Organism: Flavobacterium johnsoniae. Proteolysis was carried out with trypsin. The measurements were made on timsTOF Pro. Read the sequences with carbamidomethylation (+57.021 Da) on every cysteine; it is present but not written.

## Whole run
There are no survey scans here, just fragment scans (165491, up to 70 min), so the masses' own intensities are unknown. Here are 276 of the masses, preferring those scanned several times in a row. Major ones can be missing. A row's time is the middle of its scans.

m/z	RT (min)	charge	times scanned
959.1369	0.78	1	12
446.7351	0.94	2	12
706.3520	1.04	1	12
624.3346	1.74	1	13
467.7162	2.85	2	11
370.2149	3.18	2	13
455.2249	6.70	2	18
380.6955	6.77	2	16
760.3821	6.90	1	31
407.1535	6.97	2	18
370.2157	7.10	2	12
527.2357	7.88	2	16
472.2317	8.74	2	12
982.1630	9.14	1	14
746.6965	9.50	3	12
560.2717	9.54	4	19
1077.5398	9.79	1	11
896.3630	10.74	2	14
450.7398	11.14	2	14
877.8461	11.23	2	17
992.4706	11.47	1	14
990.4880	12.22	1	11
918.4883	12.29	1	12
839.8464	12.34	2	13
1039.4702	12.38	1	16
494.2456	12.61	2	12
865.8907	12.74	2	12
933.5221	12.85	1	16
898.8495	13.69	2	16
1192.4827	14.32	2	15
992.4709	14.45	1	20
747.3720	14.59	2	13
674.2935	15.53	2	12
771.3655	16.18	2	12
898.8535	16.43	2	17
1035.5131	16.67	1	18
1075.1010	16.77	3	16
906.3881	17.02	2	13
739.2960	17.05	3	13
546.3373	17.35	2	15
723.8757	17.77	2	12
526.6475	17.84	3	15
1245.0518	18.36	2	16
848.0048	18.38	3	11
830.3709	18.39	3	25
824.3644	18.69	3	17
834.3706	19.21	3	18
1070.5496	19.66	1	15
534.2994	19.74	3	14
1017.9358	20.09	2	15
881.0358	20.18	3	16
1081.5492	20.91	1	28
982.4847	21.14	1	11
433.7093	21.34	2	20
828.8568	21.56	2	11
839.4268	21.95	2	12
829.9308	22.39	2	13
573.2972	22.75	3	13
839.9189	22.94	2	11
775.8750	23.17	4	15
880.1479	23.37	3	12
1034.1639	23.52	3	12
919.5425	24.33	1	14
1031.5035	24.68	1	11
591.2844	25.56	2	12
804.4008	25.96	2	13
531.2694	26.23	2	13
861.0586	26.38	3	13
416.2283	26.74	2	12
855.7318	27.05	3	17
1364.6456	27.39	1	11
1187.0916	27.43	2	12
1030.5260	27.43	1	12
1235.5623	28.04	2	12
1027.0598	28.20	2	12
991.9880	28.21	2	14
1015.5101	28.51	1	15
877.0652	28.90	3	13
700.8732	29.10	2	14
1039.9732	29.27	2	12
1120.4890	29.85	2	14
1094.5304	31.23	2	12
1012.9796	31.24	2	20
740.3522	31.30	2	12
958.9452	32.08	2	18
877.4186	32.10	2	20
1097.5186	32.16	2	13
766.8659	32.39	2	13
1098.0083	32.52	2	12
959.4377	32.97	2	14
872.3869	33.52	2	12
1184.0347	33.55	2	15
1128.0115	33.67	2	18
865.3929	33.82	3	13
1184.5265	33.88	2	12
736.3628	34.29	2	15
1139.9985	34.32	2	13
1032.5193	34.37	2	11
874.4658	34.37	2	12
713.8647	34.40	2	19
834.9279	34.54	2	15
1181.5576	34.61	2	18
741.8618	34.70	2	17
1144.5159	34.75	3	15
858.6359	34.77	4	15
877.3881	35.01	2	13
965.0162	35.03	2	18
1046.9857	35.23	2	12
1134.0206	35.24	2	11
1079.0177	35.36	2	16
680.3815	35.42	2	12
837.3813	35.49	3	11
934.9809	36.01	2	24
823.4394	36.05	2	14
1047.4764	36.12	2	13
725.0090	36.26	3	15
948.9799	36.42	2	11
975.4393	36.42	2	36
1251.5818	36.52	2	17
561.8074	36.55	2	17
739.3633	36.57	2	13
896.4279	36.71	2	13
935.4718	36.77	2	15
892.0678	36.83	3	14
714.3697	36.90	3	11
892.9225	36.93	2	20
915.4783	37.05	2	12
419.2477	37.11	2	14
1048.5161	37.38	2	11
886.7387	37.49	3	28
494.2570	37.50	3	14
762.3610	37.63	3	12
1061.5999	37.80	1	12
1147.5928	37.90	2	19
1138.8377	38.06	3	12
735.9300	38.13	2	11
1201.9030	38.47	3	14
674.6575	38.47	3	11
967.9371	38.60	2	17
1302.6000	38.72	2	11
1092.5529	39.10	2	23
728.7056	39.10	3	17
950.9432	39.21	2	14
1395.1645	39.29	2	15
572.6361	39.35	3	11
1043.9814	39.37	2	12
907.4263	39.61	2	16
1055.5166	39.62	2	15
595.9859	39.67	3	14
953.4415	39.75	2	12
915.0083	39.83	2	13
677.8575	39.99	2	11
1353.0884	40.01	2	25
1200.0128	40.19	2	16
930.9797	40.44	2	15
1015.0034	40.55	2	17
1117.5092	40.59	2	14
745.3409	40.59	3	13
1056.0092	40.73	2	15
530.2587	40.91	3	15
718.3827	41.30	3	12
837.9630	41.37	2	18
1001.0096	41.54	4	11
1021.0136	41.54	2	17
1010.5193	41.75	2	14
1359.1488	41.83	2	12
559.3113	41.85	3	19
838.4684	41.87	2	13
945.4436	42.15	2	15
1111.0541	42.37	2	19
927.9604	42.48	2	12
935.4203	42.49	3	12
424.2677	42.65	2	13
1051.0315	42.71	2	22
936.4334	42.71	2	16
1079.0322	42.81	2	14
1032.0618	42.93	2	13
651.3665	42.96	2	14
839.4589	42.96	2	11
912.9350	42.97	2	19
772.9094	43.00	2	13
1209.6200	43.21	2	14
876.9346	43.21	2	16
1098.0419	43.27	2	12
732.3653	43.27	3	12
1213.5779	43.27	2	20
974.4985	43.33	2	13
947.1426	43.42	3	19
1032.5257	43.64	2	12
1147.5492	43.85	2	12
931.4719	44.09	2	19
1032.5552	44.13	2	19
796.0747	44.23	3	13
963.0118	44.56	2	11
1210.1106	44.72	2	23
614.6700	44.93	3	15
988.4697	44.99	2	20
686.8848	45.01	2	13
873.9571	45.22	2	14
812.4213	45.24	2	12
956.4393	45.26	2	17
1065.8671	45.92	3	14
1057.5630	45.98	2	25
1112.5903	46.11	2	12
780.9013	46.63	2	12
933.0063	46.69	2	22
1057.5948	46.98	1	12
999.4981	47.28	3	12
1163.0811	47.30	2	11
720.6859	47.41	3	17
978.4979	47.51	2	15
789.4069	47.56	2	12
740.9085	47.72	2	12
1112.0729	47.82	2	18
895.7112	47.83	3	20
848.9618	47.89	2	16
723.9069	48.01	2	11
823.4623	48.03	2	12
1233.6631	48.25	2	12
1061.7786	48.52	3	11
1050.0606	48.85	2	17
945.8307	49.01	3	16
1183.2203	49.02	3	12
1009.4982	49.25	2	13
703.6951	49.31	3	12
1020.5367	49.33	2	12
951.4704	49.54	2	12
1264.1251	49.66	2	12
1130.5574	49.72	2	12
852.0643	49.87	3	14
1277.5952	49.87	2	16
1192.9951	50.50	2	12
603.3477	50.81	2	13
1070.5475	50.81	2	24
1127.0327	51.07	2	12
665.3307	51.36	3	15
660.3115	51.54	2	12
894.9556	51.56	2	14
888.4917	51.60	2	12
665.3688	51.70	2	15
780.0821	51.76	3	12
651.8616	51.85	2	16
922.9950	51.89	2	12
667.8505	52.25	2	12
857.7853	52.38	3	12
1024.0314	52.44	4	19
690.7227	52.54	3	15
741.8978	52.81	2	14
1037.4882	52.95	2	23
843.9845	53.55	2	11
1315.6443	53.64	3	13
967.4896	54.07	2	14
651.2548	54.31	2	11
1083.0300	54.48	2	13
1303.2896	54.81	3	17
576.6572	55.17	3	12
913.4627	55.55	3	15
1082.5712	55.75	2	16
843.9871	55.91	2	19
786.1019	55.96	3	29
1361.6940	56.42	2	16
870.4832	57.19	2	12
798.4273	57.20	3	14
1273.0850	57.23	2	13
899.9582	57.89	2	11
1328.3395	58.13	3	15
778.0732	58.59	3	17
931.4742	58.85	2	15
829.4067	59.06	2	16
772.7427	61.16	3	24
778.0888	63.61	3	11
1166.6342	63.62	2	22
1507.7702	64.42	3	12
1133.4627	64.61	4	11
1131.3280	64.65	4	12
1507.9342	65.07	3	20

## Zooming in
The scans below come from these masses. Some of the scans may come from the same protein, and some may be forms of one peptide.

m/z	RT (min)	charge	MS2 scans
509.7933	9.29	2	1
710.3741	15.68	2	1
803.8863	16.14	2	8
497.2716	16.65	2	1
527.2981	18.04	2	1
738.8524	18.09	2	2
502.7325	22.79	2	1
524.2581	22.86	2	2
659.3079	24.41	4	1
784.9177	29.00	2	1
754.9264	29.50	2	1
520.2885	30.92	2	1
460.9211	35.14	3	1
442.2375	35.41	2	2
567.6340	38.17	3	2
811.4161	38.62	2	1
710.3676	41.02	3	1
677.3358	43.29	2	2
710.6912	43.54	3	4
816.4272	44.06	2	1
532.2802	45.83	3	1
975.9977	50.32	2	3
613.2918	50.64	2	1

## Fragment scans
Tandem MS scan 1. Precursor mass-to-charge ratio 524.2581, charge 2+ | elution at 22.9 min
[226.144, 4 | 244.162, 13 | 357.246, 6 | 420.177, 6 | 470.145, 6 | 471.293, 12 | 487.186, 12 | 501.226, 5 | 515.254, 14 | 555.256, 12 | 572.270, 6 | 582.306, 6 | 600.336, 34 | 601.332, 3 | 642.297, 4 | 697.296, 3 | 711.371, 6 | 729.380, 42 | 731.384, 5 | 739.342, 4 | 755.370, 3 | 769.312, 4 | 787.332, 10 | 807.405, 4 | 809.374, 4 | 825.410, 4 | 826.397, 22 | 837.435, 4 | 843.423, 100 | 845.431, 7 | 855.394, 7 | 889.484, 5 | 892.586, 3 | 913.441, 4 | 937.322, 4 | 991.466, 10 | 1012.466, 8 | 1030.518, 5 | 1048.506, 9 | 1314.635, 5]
Proposed peptide: GFNEENLPK
Confidence: 99%
Fragment assignments:
[226.144, 4 "?" | 244.162, 13 "y2" | 357.246, 6 "y3" | 420.177, 6 "?" | 470.145, 6 "?" | 471.293, 12 "y4" | 487.186, 12 "?" | 501.226, 5 "?" | 515.254, 14 "precursor-H2O²⁺" | 555.256, 12 "?" | 572.270, 6 "?" | 582.306, 6 "?" | 600.336, 34 "y5" | 601.332, 3 "?" | 642.297, 4 "?" | 697.296, 3 "?" | 711.371, 6 "y6-H2O" | 729.380, 42 "y6" | 731.384, 5 "?" | 739.342, 4 "?" | 755.370, 3 "?" | 769.312, 4 "?" | 787.332, 10 "b7-NH3" | 807.405, 4 "?" | 809.374, 4 "?" | 825.410, 4 "y7-H2O" | 826.397, 22 "y7-NH3" | 837.435, 4 "?" | 843.423, 100 "y7" | 845.431, 7 "?" | 855.394, 7 "?" | 889.484, 5 "?" | 892.586, 3 "?" | 913.441, 4 "?" | 937.322, 4 "?" | 991.466, 10 "?" | 1012.466, 8 "?" | 1030.518, 5 "?" | 1048.506, 9 "?" | 1314.635, 5 "?"]

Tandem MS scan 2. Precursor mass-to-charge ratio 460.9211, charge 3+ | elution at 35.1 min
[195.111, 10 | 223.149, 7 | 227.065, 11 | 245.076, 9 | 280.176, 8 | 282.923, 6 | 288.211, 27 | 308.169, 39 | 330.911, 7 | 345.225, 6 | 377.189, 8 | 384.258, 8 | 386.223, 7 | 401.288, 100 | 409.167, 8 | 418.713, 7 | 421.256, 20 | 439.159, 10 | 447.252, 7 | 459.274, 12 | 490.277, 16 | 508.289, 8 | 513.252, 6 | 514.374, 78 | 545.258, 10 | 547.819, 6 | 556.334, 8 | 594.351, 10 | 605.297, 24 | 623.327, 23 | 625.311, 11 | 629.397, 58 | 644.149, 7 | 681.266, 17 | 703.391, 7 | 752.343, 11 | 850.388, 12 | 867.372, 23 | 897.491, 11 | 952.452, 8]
Proposed peptide: GHILSDEDLIIR
Confidence: 99%
Fragment assignments:
[195.111, 10 "?" | 223.149, 7 "?" | 227.065, 11 "int(DE-H2O)" | 245.076, 9 "int(DE)" | 280.176, 8 "a3" | 282.923, 6 "?" | 288.211, 27 "?" | 308.169, 39 "b3" | 330.911, 7 "?" | 345.225, 6 "?" | 377.189, 8 "?" | 384.258, 8 "y3-NH3" | 386.223, 7 "?" | 401.288, 100 "y3" | 409.167, 8 "?" | 418.713, 7 "?" | 421.256, 20 "b4" | 439.159, 10 "?" | 447.252, 7 "?" | 459.274, 12 "?" | 490.277, 16 "b5-H2O" | 508.289, 8 "b5" | 513.252, 6 "?" | 514.374, 78 "y4" | 545.258, 10 "?" | 547.819, 6 "?" | 556.334, 8 "?" | 594.351, 10 "?" | 605.297, 24 "b6-H2O" | 623.327, 23 "b6" | 625.311, 11 "?" | 629.397, 58 "y5" | 644.149, 7 "?" | 681.266, 17 "?" | 703.391, 7 "?" | 752.343, 11 "b7" | 850.388, 12 "?" | 867.372, 23 "b8" | 897.491, 11 "?" | 952.452, 8 "?"]

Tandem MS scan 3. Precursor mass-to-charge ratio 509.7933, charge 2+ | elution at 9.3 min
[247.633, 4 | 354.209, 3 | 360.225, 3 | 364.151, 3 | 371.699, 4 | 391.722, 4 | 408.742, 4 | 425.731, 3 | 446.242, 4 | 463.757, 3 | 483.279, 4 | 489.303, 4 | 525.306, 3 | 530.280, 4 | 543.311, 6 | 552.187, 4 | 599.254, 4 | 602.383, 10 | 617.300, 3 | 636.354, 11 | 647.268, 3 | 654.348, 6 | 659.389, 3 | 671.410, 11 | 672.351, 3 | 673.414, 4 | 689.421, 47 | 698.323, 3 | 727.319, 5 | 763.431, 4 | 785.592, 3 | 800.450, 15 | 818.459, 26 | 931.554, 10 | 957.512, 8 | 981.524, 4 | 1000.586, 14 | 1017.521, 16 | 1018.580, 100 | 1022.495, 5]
Proposed peptide: unassigned

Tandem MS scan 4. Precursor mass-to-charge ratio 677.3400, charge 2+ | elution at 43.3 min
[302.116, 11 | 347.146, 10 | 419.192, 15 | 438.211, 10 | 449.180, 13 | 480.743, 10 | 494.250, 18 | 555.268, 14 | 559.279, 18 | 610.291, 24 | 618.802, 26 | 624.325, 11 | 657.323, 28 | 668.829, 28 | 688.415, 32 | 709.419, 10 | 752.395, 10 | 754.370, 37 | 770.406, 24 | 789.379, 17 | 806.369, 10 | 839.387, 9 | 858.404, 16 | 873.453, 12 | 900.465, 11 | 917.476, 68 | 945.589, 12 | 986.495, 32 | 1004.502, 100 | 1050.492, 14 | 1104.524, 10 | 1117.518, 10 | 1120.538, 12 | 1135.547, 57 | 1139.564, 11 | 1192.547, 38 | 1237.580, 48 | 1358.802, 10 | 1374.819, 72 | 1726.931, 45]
Proposed peptide: KSPETNLFSMTV
Confidence: 99%
Fragment assignments:
[302.116, 11 "?" | 347.146, 10 "?" | 419.192, 15 "?" | 438.211, 10 "?" | 449.180, 13 "?" | 480.743, 10 "?" | 494.250, 18 "?" | 555.268, 14 "?" | 559.279, 18 "?" | 610.291, 24 "b11-NH3²⁺" | 618.802, 26 "b11²⁺" | 624.325, 11 "?" | 657.323, 28 "b6" | 668.829, 28 "precursor-NH3²⁺" | 688.415, 32 "?" | 709.419, 10 "?" | 752.395, 10 "b7-H2O" | 754.370, 37 "?" | 770.406, 24 "b7" | 789.379, 17 "?" | 806.369, 10 "?" | 839.387, 9 "?" | 858.404, 16 "?" | 873.453, 12 "?" | 900.465, 11 "?" | 917.476, 68 "b8" | 945.589, 12 "?" | 986.495, 32 "b9-H2O" | 1004.502, 100 "b9" | 1050.492, 14 "?" | 1104.524, 10 "?" | 1117.518, 10 "?" | 1120.538, 12 "y10-H2O" | 1135.547, 57 "b10" | 1139.564, 11 "?" | 1192.547, 38 "?" | 1237.580, 48 "?" | 1358.802, 10 "?" | 1374.819, 72 "?" | 1726.931, 45 "?"]

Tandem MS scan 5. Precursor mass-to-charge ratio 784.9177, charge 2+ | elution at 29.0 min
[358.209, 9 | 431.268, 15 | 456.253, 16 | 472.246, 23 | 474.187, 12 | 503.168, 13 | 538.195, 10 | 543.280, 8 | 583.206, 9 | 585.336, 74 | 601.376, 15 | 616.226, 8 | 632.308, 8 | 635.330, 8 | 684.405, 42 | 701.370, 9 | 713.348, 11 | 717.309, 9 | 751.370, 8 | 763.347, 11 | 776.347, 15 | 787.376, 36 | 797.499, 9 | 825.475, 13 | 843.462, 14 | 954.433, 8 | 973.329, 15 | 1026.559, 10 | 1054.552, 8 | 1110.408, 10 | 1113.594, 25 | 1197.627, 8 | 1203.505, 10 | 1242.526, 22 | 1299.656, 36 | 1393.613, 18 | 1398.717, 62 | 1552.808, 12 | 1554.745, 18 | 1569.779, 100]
Proposed peptide: AVVGESNDIVLNNPK
Confidence: 99%
Fragment assignments:
[358.209, 9 "y3" | 431.268, 15 "?" | 456.253, 16 "b5" | 472.246, 23 "y4" | 474.187, 12 "?" | 503.168, 13 "?" | 538.195, 10 "?" | 543.280, 8 "b6" | 583.206, 9 "?" | 585.336, 74 "y5" | 601.376, 15 "?" | 616.226, 8 "?" | 632.308, 8 "?" | 635.330, 8 "?" | 684.405, 42 "y6" | 701.370, 9 "?" | 713.348, 11 "?" | 717.309, 9 "?" | 751.370, 8 "?" | 763.347, 11 "?" | 776.347, 15 "?" | 787.376, 36 "?" | 797.499, 9 "y7" | 825.475, 13 "?" | 843.462, 14 "?" | 954.433, 8 "?" | 973.329, 15 "?" | 1026.559, 10 "y9" | 1054.552, 8 "?" | 1110.408, 10 "?" | 1113.594, 25 "y10" | 1197.627, 8 "?" | 1203.505, 10 "?" | 1242.526, 22 "?" | 1299.656, 36 "y12" | 1393.613, 18 "?" | 1398.717, 62 "y13" | 1552.808, 12 "?" | 1554.745, 18 "?" | 1569.779, 100 "?"]

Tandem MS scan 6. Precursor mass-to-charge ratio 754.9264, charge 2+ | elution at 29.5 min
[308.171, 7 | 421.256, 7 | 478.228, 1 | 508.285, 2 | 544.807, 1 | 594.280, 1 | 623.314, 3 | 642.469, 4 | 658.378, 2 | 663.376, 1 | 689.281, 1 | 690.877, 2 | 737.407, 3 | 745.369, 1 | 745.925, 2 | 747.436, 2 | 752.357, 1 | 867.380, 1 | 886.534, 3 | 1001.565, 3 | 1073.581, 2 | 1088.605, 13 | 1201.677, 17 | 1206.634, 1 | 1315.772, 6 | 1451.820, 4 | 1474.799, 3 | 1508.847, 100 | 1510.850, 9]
Compared with scan 2, the neutral mass is about 128.10 Da heavier. Shared peaks include that scan's b3, b4, b5, b6, b7 and b8. Moved by the same mass: that scan's y4 to 642.469 (y5 here).
Proposed peptide: GHILSDEDLIIRK
Confidence: 99%
Fragment assignments:
[308.171, 7 "b3" | 421.256, 7 "b4" | 478.228, 1 "?" | 508.285, 2 "b5" | 544.807, 1 "?" | 594.280, 1 "?" | 623.314, 3 "b6" | 642.469, 4 "y5" | 658.378, 2 "?" | 663.376, 1 "?" | 689.281, 1 "?" | 690.877, 2 "?" | 737.407, 3 "?" | 745.369, 1 "?" | 745.925, 2 "precursor-H2O²⁺" | 747.436, 2 "?" | 752.357, 1 "b7" | 867.380, 1 "b8" | 886.534, 3 "y7" | 1001.565, 3 "y8" | 1073.581, 2 "?" | 1088.605, 13 "?" | 1201.677, 17 "y10" | 1206.634, 1 "b11" | 1315.772, 6 "?" | 1451.820, 4 "y12" | 1474.799, 3 "?" | 1508.847, 100 "precursor" | 1510.850, 9 "?"]

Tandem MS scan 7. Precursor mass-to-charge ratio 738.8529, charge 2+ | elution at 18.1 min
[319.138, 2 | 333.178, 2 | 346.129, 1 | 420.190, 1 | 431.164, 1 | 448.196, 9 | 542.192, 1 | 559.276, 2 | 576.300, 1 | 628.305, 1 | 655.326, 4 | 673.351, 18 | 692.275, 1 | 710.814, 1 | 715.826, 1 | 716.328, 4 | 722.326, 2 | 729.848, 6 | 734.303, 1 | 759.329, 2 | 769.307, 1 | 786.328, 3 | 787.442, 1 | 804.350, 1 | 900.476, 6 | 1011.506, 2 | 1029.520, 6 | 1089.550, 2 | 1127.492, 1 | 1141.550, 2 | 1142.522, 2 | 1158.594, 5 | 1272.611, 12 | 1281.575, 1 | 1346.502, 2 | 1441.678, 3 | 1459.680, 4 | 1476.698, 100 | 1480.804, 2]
Compared with scan 1, the neutral mass is about 429.19 Da heavier. Moved by the same mass: that scan's y2 to 673.351 (y6 here), y4 to 900.476 (y8 here), y7 to 1272.611 (y11 here).
Proposed peptide: GFNEENLPKDGEK
Confidence: 99%
Fragment assignments:
[319.138, 2 "b3" | 333.178, 2 "y3" | 346.129, 1 "?" | 420.190, 1 "?" | 431.164, 1 "b4-NH3" | 448.196, 9 "y4" | 542.192, 1 "?" | 559.276, 2 "y5-NH3" | 576.300, 1 "y5" | 628.305, 1 "y11-NH3²⁺" | 655.326, 4 "?" | 673.351, 18 "y6" | 692.275, 1 "?" | 710.814, 1 "?" | 715.826, 1 "?" | 716.328, 4 "?" | 722.326, 2 "?" | 729.848, 6 "precursor-H2O²⁺" | 734.303, 1 "?" | 759.329, 2 "?" | 769.307, 1 "?" | 786.328, 3 "b7-H2O" | 787.442, 1 "?" | 804.350, 1 "b7" | 900.476, 6 "y8" | 1011.506, 2 "b9-H2O" | 1029.520, 6 "b9" | 1089.550, 2 "?" | 1127.492, 1 "b10-NH3" | 1141.550, 2 "y10-NH3" | 1142.522, 2 "?" | 1158.594, 5 "?" | 1272.611, 12 "y11" | 1281.575, 1 "?" | 1346.502, 2 "?" | 1441.678, 3 "?" | 1459.680, 4 "?" | 1476.698, 100 "precursor" | 1480.804, 2 "?"]

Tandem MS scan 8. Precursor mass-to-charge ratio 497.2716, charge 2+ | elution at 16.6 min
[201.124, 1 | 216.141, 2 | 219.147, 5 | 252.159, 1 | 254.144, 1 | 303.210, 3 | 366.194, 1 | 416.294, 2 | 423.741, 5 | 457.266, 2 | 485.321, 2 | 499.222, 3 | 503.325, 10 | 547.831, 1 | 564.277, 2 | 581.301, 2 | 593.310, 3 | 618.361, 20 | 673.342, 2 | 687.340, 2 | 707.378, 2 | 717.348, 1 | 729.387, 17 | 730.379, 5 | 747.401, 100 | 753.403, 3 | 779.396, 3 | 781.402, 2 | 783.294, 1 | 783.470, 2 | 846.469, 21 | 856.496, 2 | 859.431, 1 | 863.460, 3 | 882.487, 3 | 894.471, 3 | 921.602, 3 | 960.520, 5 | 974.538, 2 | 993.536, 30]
Proposed peptide: FVEDSLKR
Confidence: 99%
Fragment assignments:
[201.124, 1 "int(SL)" | 216.141, 2 "?" | 219.147, 5 "a2" | 252.159, 1 "?" | 254.144, 1 "?" | 303.210, 3 "y2" | 366.194, 1 "?" | 416.294, 2 "y3" | 423.741, 5 "y7²⁺" | 457.266, 2 "?" | 485.321, 2 "y4-H2O" | 499.222, 3 "?" | 503.325, 10 "y4" | 547.831, 1 "?" | 564.277, 2 "?" | 581.301, 2 "?" | 593.310, 3 "?" | 618.361, 20 "y5" | 673.342, 2 "?" | 687.340, 2 "?" | 707.378, 2 "?" | 717.348, 1 "?" | 729.387, 17 "y6-H2O" | 730.379, 5 "y6-NH3" | 747.401, 100 "y6" | 753.403, 3 "?" | 779.396, 3 "?" | 781.402, 2 "?" | 783.294, 1 "?" | 783.470, 2 "?" | 846.469, 21 "y7" | 856.496, 2 "?" | 859.431, 1 "?" | 863.460, 3 "?" | 882.487, 3 "?" | 894.471, 3 "?" | 921.602, 3 "?" | 960.520, 5 "?" | 974.538, 2 "?" | 993.536, 30 "precursor"]

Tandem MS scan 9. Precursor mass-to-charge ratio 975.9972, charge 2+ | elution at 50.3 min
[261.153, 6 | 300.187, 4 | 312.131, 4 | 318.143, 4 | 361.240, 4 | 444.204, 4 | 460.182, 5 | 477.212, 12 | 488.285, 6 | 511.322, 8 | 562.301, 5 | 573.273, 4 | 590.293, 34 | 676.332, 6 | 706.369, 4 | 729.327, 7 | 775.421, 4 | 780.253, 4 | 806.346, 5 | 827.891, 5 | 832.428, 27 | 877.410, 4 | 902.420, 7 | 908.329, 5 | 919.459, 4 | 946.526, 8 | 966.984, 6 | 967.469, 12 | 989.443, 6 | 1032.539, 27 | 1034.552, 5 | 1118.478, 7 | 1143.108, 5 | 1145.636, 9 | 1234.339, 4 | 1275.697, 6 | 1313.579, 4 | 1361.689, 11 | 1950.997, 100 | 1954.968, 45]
Proposed peptide: TNFNISEISLGTWQVGGK
Confidence: 90%
Fragment assignments:
[261.153, 6 "y3" | 300.187, 4 "?" | 312.131, 4 "?" | 318.143, 4 "?" | 361.240, 4 "?" | 444.204, 4 "?" | 460.182, 5 "b4-NH3" | 477.212, 12 "b4" | 488.285, 6 "y5" | 511.322, 8 "?" | 562.301, 5 "a5" | 573.273, 4 "b5-NH3" | 590.293, 34 "b5" | 676.332, 6 "?" | 706.369, 4 "?" | 729.327, 7 "?" | 775.421, 4 "y7" | 780.253, 4 "?" | 806.346, 5 "?" | 827.891, 5 "?" | 832.428, 27 "y8" | 877.410, 4 "?" | 902.420, 7 "b8-NH3" | 908.329, 5 "?" | 919.459, 4 "b8" | 946.526, 8 "?" | 966.984, 6 "precursor-H2O²⁺" | 967.469, 12 "precursor-NH3²⁺" | 989.443, 6 "b9-NH3" | 1032.539, 27 "y10" | 1034.552, 5 "?" | 1118.478, 7 "?" | 1143.108, 5 "?" | 1145.636, 9 "y11" | 1234.339, 4 "?" | 1275.697, 6 "?" | 1313.579, 4 "?" | 1361.689, 11 "y13" | 1950.997, 100 "precursor" | 1954.968, 45 "?"]

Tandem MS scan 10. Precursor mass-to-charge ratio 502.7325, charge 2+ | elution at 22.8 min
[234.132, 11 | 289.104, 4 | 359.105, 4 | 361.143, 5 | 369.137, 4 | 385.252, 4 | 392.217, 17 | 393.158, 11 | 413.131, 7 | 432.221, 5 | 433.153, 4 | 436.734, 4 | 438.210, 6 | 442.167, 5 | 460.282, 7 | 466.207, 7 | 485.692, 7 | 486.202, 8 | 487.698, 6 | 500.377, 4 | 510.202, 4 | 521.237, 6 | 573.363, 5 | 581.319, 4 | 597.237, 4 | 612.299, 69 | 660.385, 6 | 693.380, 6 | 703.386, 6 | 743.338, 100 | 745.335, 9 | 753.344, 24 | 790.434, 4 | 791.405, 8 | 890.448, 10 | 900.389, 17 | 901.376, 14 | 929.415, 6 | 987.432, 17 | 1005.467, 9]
Proposed peptide: NFMGYSASK
Confidence: 90%
Fragment assignments:
[234.132, 11 "?" | 289.104, 4 "?" | 359.105, 4 "?" | 361.143, 5 "?" | 369.137, 4 "?" | 385.252, 4 "?" | 392.217, 17 "y4" | 393.158, 11 "b3" | 413.131, 7 "?" | 432.221, 5 "?" | 433.153, 4 "b4-NH3" | 436.734, 4 "?" | 438.210, 6 "?" | 442.167, 5 "?" | 460.282, 7 "?" | 466.207, 7 "?" | 485.692, 7 "?" | 486.202, 8 "?" | 487.698, 6 "?" | 500.377, 4 "?" | 510.202, 4 "?" | 521.237, 6 "?" | 573.363, 5 "?" | 581.319, 4 "?" | 597.237, 4 "?" | 612.299, 69 "y6" | 660.385, 6 "?" | 693.380, 6 "?" | 703.386, 6 "?" | 743.338, 100 "y7" | 745.335, 9 "?" | 753.344, 24 "?" | 790.434, 4 "?" | 791.405, 8 "?" | 890.448, 10 "?" | 900.389, 17 "?" | 901.376, 14 "?" | 929.415, 6 "?" | 987.432, 17 "?" | 1005.467, 9 "?"]

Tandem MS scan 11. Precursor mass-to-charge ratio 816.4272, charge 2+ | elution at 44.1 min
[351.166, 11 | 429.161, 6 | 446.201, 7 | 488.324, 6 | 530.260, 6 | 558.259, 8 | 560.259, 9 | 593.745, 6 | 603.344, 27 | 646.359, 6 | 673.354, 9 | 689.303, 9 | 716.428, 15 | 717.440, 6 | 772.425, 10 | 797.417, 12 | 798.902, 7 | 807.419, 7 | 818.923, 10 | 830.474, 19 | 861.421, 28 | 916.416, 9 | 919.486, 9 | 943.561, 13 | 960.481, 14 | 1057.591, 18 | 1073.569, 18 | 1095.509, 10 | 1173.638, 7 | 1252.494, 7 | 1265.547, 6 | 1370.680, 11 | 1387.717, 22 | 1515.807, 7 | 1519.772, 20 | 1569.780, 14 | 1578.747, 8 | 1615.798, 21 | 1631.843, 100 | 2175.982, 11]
Proposed peptide: IMSDQNLNIDSIIR
Confidence: 99%
Fragment assignments:
[351.166, 11 "?" | 429.161, 6 "?" | 446.201, 7 "?" | 488.324, 6 "y4" | 530.260, 6 "?" | 558.259, 8 "?" | 560.259, 9 "?" | 593.745, 6 "?" | 603.344, 27 "y5" | 646.359, 6 "?" | 673.354, 9 "?" | 689.303, 9 "b6" | 716.428, 15 "y6" | 717.440, 6 "?" | 772.425, 10 "?" | 797.417, 12 "?" | 798.902, 7 "?" | 807.419, 7 "precursor-H2O²⁺" | 818.923, 10 "?" | 830.474, 19 "y7" | 861.421, 28 "?" | 916.416, 9 "b8" | 919.486, 9 "?" | 943.561, 13 "y8" | 960.481, 14 "?" | 1057.591, 18 "y9" | 1073.569, 18 "?" | 1095.509, 10 "?" | 1173.638, 7 "?" | 1252.494, 7 "?" | 1265.547, 6 "?" | 1370.680, 11 "y12-NH3" | 1387.717, 22 "y12" | 1515.807, 7 "?" | 1519.772, 20 "?" | 1569.780, 14 "?" | 1578.747, 8 "?" | 1615.798, 21 "?" | 1631.843, 100 "precursor" | 2175.982, 11 "?"]
Looks chimeric with: ASSSQVLVFSYIGM(ox)K, charge 2, m/z 816.92; its peaks: 673.354 (b7) | 772.425 (b8) | 861.421 (y7) | 919.486 (b9) | 960.481 (y8) | 1073.569 (y9)

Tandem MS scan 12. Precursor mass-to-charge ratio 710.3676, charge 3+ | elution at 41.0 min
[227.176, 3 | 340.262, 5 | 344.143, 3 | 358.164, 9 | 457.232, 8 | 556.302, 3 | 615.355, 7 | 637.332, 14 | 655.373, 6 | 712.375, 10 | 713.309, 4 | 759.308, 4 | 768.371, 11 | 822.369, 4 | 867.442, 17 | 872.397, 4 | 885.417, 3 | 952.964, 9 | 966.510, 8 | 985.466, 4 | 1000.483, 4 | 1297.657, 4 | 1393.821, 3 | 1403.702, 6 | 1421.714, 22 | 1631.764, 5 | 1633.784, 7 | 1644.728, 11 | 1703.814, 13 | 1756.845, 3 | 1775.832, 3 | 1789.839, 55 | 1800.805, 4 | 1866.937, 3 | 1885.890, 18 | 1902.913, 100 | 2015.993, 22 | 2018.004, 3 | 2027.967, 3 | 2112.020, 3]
Proposed peptide: LLLSANGYHEIGMDHFALK
Confidence: 90%
Fragment assignments:
[227.176, 3 "b2" | 340.262, 5 "b3" | 344.143, 3 "?" | 358.164, 9 "?" | 457.232, 8 "?" | 556.302, 3 "?" | 615.355, 7 "y5" | 637.332, 14 "?" | 655.373, 6 "?" | 712.375, 10 "y6-H2O" | 713.309, 4 "?" | 759.308, 4 "?" | 768.371, 11 "?" | 822.369, 4 "?" | 867.442, 17 "?" | 872.397, 4 "?" | 885.417, 3 "?" | 952.964, 9 "?" | 966.510, 8 "?" | 985.466, 4 "?" | 1000.483, 4 "?" | 1297.657, 4 "y11" | 1393.821, 3 "?" | 1403.702, 6 "?" | 1421.714, 22 "?" | 1631.764, 5 "y14" | 1633.784, 7 "b15-H2O" | 1644.728, 11 "?" | 1703.814, 13 "?" | 1756.845, 3 "?" | 1775.832, 3 "?" | 1789.839, 55 "y16" | 1800.805, 4 "?" | 1866.937, 3 "?" | 1885.890, 18 "y17-NH3" | 1902.913, 100 "y17" | 2015.993, 22 "y18" | 2018.004, 3 "?" | 2027.967, 3 "?" | 2112.020, 3 "?"]

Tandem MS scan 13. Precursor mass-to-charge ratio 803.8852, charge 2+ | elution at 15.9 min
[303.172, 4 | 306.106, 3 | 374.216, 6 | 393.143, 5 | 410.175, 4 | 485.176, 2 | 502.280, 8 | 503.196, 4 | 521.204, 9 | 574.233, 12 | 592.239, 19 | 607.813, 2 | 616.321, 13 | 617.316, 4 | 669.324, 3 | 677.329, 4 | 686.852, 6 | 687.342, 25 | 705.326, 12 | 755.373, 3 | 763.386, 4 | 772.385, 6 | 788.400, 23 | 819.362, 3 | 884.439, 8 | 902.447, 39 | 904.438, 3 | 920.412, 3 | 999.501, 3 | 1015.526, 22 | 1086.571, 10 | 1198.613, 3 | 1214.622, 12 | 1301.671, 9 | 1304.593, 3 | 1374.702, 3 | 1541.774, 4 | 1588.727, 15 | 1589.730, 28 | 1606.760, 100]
Proposed peptide: no reliable match

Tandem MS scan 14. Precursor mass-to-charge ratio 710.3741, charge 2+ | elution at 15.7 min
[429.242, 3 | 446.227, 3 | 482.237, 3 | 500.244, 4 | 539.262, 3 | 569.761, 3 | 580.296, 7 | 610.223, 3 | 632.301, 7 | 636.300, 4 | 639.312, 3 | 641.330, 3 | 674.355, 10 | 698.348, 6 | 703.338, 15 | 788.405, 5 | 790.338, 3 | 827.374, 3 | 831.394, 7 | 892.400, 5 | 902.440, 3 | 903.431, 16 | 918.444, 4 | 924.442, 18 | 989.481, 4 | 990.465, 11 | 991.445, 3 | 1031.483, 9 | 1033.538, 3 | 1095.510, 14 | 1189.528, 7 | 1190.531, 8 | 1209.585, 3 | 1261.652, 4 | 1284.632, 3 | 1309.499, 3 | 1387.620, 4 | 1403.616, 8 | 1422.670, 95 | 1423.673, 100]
Proposed peptide: no peptide assigned

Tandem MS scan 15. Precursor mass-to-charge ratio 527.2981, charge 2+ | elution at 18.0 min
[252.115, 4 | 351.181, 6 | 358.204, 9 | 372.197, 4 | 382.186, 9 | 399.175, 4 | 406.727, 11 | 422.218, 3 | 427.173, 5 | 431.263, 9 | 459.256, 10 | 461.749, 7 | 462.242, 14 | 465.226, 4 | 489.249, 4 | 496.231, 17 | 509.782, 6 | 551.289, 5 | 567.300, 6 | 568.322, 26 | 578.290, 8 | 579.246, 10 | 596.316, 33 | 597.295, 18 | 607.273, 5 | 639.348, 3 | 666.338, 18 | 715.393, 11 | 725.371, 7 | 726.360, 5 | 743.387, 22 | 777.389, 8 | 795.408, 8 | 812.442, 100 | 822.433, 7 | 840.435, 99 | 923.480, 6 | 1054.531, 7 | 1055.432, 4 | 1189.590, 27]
Proposed peptide: IQPFHNVAK
Confidence: 99%
Fragment assignments:
[252.115, 4 "?" | 351.181, 6 "int(HNV)" | 358.204, 9 "y6²⁺" | 372.197, 4 "?" | 382.186, 9 "?" | 399.175, 4 "?" | 406.727, 11 "y7²⁺" | 422.218, 3 "int(HNVA)" | 427.173, 5 "?" | 431.263, 9 "y4" | 459.256, 10 "?" | 461.749, 7 "?" | 462.242, 14 "y8-NH3²⁺" | 465.226, 4 "?" | 489.249, 4 "?" | 496.231, 17 "int(PFHN)" | 509.782, 6 "?" | 551.289, 5 "?" | 567.300, 6 "?" | 568.322, 26 "y5" | 578.290, 8 "?" | 579.246, 10 "?" | 596.316, 33 "?" | 597.295, 18 "?" | 607.273, 5 "?" | 639.348, 3 "?" | 666.338, 18 "int(PFHNVA)" | 715.393, 11 "y6" | 725.371, 7 "?" | 726.360, 5 "?" | 743.387, 22 "?" | 777.389, 8 "?" | 795.408, 8 "?" | 812.442, 100 "y7" | 822.433, 7 "?" | 840.435, 99 "?" | 923.480, 6 "y8-NH3" | 1054.531, 7 "?" | 1055.432, 4 "?" | 1189.590, 27 "?"]
Looks chimeric with: DVPFHTNPK, charge 2, m/z 527.78; its peaks: 459.256 (y4) | 596.316 (y5) | 743.387 (y6) | 840.435 (y7)

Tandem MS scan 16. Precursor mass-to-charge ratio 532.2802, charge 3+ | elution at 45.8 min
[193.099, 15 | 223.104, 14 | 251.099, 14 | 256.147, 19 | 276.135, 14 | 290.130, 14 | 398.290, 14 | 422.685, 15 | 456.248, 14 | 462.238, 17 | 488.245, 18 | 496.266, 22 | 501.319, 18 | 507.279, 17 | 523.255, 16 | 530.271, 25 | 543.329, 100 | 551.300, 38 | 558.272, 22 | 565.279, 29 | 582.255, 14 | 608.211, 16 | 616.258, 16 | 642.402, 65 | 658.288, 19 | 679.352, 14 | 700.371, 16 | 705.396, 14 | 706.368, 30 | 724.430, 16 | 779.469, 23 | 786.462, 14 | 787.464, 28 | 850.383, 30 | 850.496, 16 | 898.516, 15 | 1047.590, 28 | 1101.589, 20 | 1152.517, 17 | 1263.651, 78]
Proposed peptide: LAFYSYAHVPWIK
Confidence: 90%
Fragment assignments:
[193.099, 15 "?" | 223.104, 14 "?" | 251.099, 14 "?" | 256.147, 19 "?" | 276.135, 14 "?" | 290.130, 14 "?" | 398.290, 14 "?" | 422.685, 15 "?" | 456.248, 14 "?" | 462.238, 17 "?" | 488.245, 18 "?" | 496.266, 22 "?" | 501.319, 18 "?" | 507.279, 17 "y8²⁺" | 523.255, 16 "?" | 530.271, 25 "?" | 543.329, 100 "y4" | 551.300, 38 "?" | 558.272, 22 "?" | 565.279, 29 "?" | 582.255, 14 "?" | 608.211, 16 "?" | 616.258, 16 "?" | 642.402, 65 "y5" | 658.288, 19 "?" | 679.352, 14 "?" | 700.371, 16 "?" | 705.396, 14 "?" | 706.368, 30 "?" | 724.430, 16 "?" | 779.469, 23 "y6" | 786.462, 14 "?" | 787.464, 28 "?" | 850.383, 30 "?" | 850.496, 16 "y7" | 898.516, 15 "?" | 1047.590, 28 "?" | 1101.589, 20 "?" | 1152.517, 17 "?" | 1263.651, 78 "y10"]

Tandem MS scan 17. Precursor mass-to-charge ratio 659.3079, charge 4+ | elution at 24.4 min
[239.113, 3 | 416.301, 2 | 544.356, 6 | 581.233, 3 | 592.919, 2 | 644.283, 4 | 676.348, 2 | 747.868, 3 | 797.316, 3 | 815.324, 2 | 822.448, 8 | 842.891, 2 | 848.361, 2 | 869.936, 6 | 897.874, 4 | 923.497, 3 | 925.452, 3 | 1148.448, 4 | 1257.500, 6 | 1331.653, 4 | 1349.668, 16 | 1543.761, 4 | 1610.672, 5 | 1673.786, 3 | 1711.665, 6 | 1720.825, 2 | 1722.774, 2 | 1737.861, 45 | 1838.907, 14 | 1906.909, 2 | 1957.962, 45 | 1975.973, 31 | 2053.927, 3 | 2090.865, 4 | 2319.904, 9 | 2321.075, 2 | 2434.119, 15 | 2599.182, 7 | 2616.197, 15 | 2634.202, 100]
Proposed peptide: AENHEFSFEGHPNNTTYDQLKR
Confidence: 99%
Fragment assignments:
[239.113, 3 "?" | 416.301, 2 "y3" | 544.356, 6 "y4" | 581.233, 3 "b5" | 592.919, 2 "?" | 644.283, 4 "?" | 676.348, 2 "?" | 747.868, 3 "?" | 797.316, 3 "b7-H2O" | 815.324, 2 "b7" | 822.448, 8 "y6" | 842.891, 2 "?" | 848.361, 2 "?" | 869.936, 6 "?" | 897.874, 4 "b16-H2O²⁺" | 923.497, 3 "y7" | 925.452, 3 "?" | 1148.448, 4 "b10" | 1257.500, 6 "?" | 1331.653, 4 "y11-H2O" | 1349.668, 16 "y11" | 1543.761, 4 "y13" | 1610.672, 5 "b14" | 1673.786, 3 "?" | 1711.665, 6 "?" | 1720.825, 2 "?" | 1722.774, 2 "?" | 1737.861, 45 "?" | 1838.907, 14 "?" | 1906.909, 2 "y16" | 1957.962, 45 "?" | 1975.973, 31 "?" | 2053.927, 3 "?" | 2090.865, 4 "b18" | 2319.904, 9 "?" | 2321.075, 2 "?" | 2434.119, 15 "y20" | 2599.182, 7 "?" | 2616.197, 15 "?" | 2634.202, 100 "precursor"]

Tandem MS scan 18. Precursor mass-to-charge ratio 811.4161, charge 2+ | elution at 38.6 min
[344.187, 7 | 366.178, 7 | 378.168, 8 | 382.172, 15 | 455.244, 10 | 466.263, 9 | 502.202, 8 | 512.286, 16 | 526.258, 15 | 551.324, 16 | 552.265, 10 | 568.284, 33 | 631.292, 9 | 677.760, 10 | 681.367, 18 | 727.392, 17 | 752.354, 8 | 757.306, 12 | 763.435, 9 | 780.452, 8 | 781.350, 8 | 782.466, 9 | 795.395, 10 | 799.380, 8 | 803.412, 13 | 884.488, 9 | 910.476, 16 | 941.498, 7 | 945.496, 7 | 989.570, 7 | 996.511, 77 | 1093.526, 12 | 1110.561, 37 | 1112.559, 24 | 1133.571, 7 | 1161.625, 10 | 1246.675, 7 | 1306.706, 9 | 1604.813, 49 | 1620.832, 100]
Proposed peptide: AVNNINSEVINALNH
Confidence: 90%
Fragment assignments:
[344.187, 7 "?" | 366.178, 7 "y3-NH3" | 378.168, 8 "?" | 382.172, 15 "b4-NH3" | 455.244, 10 "y8²⁺" | 466.263, 9 "?" | 502.202, 8 "?" | 512.286, 16 "b5" | 526.258, 15 "?" | 551.324, 16 "?" | 552.265, 10 "?" | 568.284, 33 "y5" | 631.292, 9 "?" | 677.760, 10 "?" | 681.367, 18 "y6" | 727.392, 17 "?" | 752.354, 8 "?" | 757.306, 12 "?" | 763.435, 9 "?" | 780.452, 8 "?" | 781.350, 8 "?" | 782.466, 9 "?" | 795.395, 10 "?" | 799.380, 8 "?" | 803.412, 13 "?" | 884.488, 9 "?" | 910.476, 16 "?" | 941.498, 7 "?" | 945.496, 7 "?" | 989.570, 7 "?" | 996.511, 77 "y9" | 1093.526, 12 "y10-NH3" | 1110.561, 37 "y10" | 1112.559, 24 "?" | 1133.571, 7 "?" | 1161.625, 10 "?" | 1246.675, 7 "?" | 1306.706, 9 "?" | 1604.813, 49 "?" | 1620.832, 100 "?"]

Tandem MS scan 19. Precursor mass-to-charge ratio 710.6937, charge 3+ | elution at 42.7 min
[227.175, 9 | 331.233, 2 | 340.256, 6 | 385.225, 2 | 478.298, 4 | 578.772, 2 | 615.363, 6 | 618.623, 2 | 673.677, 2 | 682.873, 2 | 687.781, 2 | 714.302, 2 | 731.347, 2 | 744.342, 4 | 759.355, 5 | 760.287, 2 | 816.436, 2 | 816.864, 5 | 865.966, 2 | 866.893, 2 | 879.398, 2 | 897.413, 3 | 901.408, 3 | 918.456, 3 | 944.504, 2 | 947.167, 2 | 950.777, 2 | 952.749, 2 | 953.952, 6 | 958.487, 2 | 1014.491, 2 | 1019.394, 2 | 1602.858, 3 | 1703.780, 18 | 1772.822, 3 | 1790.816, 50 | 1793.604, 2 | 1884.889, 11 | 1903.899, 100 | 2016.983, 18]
Against scan 12, this peptide measures about 0.98 Da heavier. Recurring here: that scan's b2, b3 and y5. Moved by the same mass: that scan's y16 to 1790.816, y17 to 1903.899, y18 to 2016.983.
Proposed peptide: LLLSAN(deam)GYHEIGMDHFALK
Confidence: 95%
Fragment assignments:
[227.175, 9 "b2" | 331.233, 2 "y3" | 340.256, 6 "b3" | 385.225, 2 "?" | 478.298, 4 "y4" | 578.772, 2 "?" | 615.363, 6 "y5" | 618.623, 2 "?" | 673.677, 2 "?" | 682.873, 2 "?" | 687.781, 2 "?" | 714.302, 2 "?" | 731.347, 2 "?" | 744.342, 4 "?" | 759.355, 5 "y13²⁺" | 760.287, 2 "?" | 816.436, 2 "?" | 816.864, 5 "y14²⁺" | 865.966, 2 "?" | 866.893, 2 "?" | 879.398, 2 "?" | 897.413, 3 "?" | 901.408, 3 "y8-NH3" | 918.456, 3 "y8" | 944.504, 2 "?" | 947.167, 2 "?" | 950.777, 2 "?" | 952.749, 2 "?" | 953.952, 6 "?" | 958.487, 2 "?" | 1014.491, 2 "y9-NH3" | 1019.394, 2 "?" | 1602.858, 3 "?" | 1703.780, 18 "y15" | 1772.822, 3 "y16-H2O" | 1790.816, 50 "y16" | 1793.604, 2 "?" | 1884.889, 11 "?" | 1903.899, 100 "y17" | 2016.983, 18 "y18"]

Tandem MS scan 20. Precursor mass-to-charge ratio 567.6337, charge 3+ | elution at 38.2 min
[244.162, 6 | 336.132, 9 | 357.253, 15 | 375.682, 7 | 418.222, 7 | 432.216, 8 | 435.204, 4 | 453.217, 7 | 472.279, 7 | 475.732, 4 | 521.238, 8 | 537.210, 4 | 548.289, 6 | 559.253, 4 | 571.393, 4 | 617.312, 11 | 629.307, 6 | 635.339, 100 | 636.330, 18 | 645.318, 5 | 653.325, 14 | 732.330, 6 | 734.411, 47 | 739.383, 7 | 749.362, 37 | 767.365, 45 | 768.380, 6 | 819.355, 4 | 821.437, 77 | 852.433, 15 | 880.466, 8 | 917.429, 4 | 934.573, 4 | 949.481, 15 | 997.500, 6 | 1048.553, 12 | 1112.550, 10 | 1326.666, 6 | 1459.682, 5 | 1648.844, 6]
Proposed peptide: ESHVLSNLSVYDLPK
Confidence: 99%
Fragment assignments:
[244.162, 6 "y2" | 336.132, 9 "b3-H2O" | 357.253, 15 "y3" | 375.682, 7 "?" | 418.222, 7 "?" | 432.216, 8 "b8-NH3²⁺" | 435.204, 4 "b4-H2O" | 453.217, 7 "b4" | 472.279, 7 "y4" | 475.732, 4 "b9-NH3²⁺" | 521.238, 8 "?" | 537.210, 4 "?" | 548.289, 6 "b5-H2O" | 559.253, 4 "?" | 571.393, 4 "?" | 617.312, 11 "?" | 629.307, 6 "?" | 635.339, 100 "y5" | 636.330, 18 "?" | 645.318, 5 "?" | 653.325, 14 "b6" | 732.330, 6 "?" | 734.411, 47 "y6" | 739.383, 7 "?" | 749.362, 37 "b7-H2O" | 767.365, 45 "b7" | 768.380, 6 "?" | 819.355, 4 "?" | 821.437, 77 "y7" | 852.433, 15 "?" | 880.466, 8 "b8" | 917.429, 4 "?" | 934.573, 4 "?" | 949.481, 15 "b9-H2O" | 997.500, 6 "?" | 1048.553, 12 "y9" | 1112.550, 10 "?" | 1326.666, 6 "?" | 1459.682, 5 "?" | 1648.844, 6 "?"]

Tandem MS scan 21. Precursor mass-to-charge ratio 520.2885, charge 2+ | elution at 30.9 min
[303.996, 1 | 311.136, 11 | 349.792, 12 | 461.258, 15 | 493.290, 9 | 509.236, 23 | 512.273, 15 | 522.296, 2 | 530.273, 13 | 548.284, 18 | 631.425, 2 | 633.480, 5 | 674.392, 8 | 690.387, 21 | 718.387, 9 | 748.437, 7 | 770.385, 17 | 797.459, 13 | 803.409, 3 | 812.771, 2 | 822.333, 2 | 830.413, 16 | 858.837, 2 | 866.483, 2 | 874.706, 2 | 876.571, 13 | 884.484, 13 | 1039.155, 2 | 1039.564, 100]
Proposed peptide: RLYDLGFR
Confidence: 90%
Fragment assignments:
[303.996, 1 "?" | 311.136, 11 "?" | 349.792, 12 "?" | 461.258, 15 "?" | 493.290, 9 "?" | 509.236, 23 "?" | 512.273, 15 "?" | 522.296, 2 "?" | 530.273, 13 "b4-H2O" | 548.284, 18 "b4" | 631.425, 2 "?" | 633.480, 5 "?" | 674.392, 8 "?" | 690.387, 21 "?" | 718.387, 9 "b6" | 748.437, 7 "?" | 770.385, 17 "y6" | 797.459, 13 "?" | 803.409, 3 "?" | 812.771, 2 "?" | 822.333, 2 "?" | 830.413, 16 "?" | 858.837, 2 "?" | 866.483, 2 "?" | 874.706, 2 "?" | 876.571, 13 "?" | 884.484, 13 "?" | 1039.155, 2 "?" | 1039.564, 100 "precursor"]

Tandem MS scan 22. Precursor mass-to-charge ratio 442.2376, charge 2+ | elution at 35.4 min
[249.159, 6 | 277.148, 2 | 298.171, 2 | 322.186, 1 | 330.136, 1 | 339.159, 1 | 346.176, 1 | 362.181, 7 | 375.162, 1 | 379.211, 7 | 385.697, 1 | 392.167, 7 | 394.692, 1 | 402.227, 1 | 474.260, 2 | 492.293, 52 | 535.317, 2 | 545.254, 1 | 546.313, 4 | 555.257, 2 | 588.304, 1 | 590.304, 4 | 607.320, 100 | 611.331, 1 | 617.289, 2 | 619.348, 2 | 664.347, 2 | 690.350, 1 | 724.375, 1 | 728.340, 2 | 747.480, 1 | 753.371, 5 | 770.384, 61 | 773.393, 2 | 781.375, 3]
Proposed peptide: LYDLGFR
Confidence: 99%
Fragment assignments:
[249.159, 6 "a2" | 277.148, 2 "?" | 298.171, 2 "?" | 322.186, 1 "y2" | 330.136, 1 "?" | 339.159, 1 "?" | 346.176, 1 "?" | 362.181, 7 "y3-NH3" | 375.162, 1 "?" | 379.211, 7 "y3" | 385.697, 1 "y6²⁺" | 392.167, 7 "?" | 394.692, 1 "?" | 402.227, 1 "?" | 474.260, 2 "?" | 492.293, 52 "y4" | 535.317, 2 "?" | 545.254, 1 "?" | 546.313, 4 "?" | 555.257, 2 "?" | 588.304, 1 "?" | 590.304, 4 "?" | 607.320, 100 "y5" | 611.331, 1 "?" | 617.289, 2 "?" | 619.348, 2 "?" | 664.347, 2 "?" | 690.350, 1 "?" | 724.375, 1 "?" | 728.340, 2 "?" | 747.480, 1 "?" | 753.371, 5 "?" | 770.384, 61 "y6" | 773.393, 2 "?" | 781.375, 3 "?"]

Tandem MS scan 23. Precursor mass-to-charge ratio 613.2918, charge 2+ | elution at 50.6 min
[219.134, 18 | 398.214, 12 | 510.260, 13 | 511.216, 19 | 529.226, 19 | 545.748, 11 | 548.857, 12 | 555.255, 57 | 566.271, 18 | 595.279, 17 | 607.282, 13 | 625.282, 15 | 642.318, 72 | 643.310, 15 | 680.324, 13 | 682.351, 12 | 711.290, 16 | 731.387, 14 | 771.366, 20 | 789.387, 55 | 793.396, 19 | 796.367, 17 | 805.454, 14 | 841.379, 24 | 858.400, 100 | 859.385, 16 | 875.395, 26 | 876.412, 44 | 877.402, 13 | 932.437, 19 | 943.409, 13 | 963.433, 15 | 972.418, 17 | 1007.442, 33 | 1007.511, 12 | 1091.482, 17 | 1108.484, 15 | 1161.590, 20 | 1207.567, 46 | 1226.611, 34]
Compared with scan 4, this peptide measures about 128.10 Da lighter. Shifted by that mass: scan 4's b6 to 529.226 (b5 here), b7 to 642.318 (b6 here), b8 to 789.387 (b7 here), b9 to 876.412 (b8 here), b10 to 1007.442 (b9 here).
Proposed peptide: SPETNLFSMTV
Confidence: 98%
Fragment assignments:
[219.134, 18 "y2" | 398.214, 12 "?" | 510.260, 13 "?" | 511.216, 19 "b5-H2O" | 529.226, 19 "b5" | 545.748, 11 "?" | 548.857, 12 "?" | 555.255, 57 "?" | 566.271, 18 "y5-H2O" | 595.279, 17 "?" | 607.282, 13 "?" | 625.282, 15 "b6-NH3" | 642.318, 72 "b6" | 643.310, 15 "?" | 680.324, 13 "?" | 682.351, 12 "?" | 711.290, 16 "?" | 731.387, 14 "?" | 771.366, 20 "b7-H2O" | 789.387, 55 "b7" | 793.396, 19 "y7-H2O" | 796.367, 17 "?" | 805.454, 14 "?" | 841.379, 24 "?" | 858.400, 100 "b8-H2O" | 859.385, 16 "b8-NH3" | 875.395, 26 "?" | 876.412, 44 "b8" | 877.402, 13 "?" | 932.437, 19 "?" | 943.409, 13 "?" | 963.433, 15 "?" | 972.418, 17 "?" | 1007.442, 33 "b9" | 1007.511, 12 "?" | 1091.482, 17 "b10-NH3" | 1108.484, 15 "b10" | 1161.590, 20 "?" | 1207.567, 46 "?" | 1226.611, 34 "?"]

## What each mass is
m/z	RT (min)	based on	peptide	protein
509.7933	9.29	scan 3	unassigned	-
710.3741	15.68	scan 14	unassigned	-
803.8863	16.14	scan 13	unassigned	-
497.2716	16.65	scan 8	FVEDSLKR	Aldo/keto reductase (A5FGY2)
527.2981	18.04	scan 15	IQPFHNVAK	Coproporphyrinogen-III oxidase (A5FGU6)
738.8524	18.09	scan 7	GFNEENLPKDGEK	Coproporphyrinogen-III oxidase (A5FGU6)
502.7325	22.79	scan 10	NFMGYSASK	Coproporphyrinogen-III oxidase (A5FGU6)
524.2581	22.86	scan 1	GFNEENLPK	Coproporphyrinogen-III oxidase (A5FGU6)
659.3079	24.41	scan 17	AENHEFSFEGHPNNTTYDQLKR	Coproporphyrinogen-III oxidase (A5FGU6)
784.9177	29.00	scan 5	AVVGESNDIVLNNPK	Candidate beta-glycosidase Glycoside hydrolase family 2 (A5FIB5)
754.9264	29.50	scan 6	GHILSDEDLIIRK	Coproporphyrinogen-III oxidase (A5FGU6)
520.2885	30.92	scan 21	RLYDLGFR	Coproporphyrinogen-III oxidase (A5FGU6)
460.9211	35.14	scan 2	GHILSDEDLIIR	Coproporphyrinogen-III oxidase (A5FGU6)
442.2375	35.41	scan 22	LYDLGFR	Coproporphyrinogen-III oxidase (A5FGU6)
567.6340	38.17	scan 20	ESHVLSNLSVYDLPK	Aldo/keto reductase (A5FGY2)
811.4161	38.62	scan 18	AVNNINSEVINALNH	Candidate beta-glycosidase Glycoside hydrolase family 2 (A5FIB5)
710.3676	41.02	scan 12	LLLSANGYHEIGMDHFALK	Coproporphyrinogen-III oxidase (A5FGU6)
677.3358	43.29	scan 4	KSPETNLFSMTV	Coproporphyrinogen-III oxidase (A5FGU6)
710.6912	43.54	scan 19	LLLSAN(deam)GYHEIGMDHFALK	Coproporphyrinogen-III oxidase (A5FGU6)
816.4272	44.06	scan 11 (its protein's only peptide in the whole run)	IMSDQNLNIDSIIR	Phosphoserine phosphatase (A0A1M5G0L3) (rests on one peptide)
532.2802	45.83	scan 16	LAFYSYAHVPWIK	Coproporphyrinogen-III oxidase (A5FGU6)
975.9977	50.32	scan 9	TNFNISEISLGTWQVGGK	Aldo/keto reductase (A5FGY2)
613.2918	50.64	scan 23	SPETNLFSMTV	Coproporphyrinogen-III oxidase (A5FGU6)

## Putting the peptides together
- Scans 1, 2, 4, 6, 7, 10, 12, 15, 16, 17, 19, 21, 22 and 23: 13 peptides of Coproporphyrinogen-III oxidase (Fjoh_2542, A5FGU6). These scans cover residues 137-165, 185-193, 237-249, 255-267, 276-294, 310-318, 361-373 and 443-454 of its 454 residues.
- Scans 5 and 18: 2 peptides of Candidate beta-glycosidase Glycoside hydrolase family 2 (Fjoh_2024, A5FIB5). These scans cover residues 259-273 and 589-603 of its 603 residues.
- Scans 8, 9 and 20: 3 peptides of Aldo/keto reductase (Fjoh_2503, A5FGY2). These scans cover residues 9-26, 103-110 and 289-303 of its 328 residues.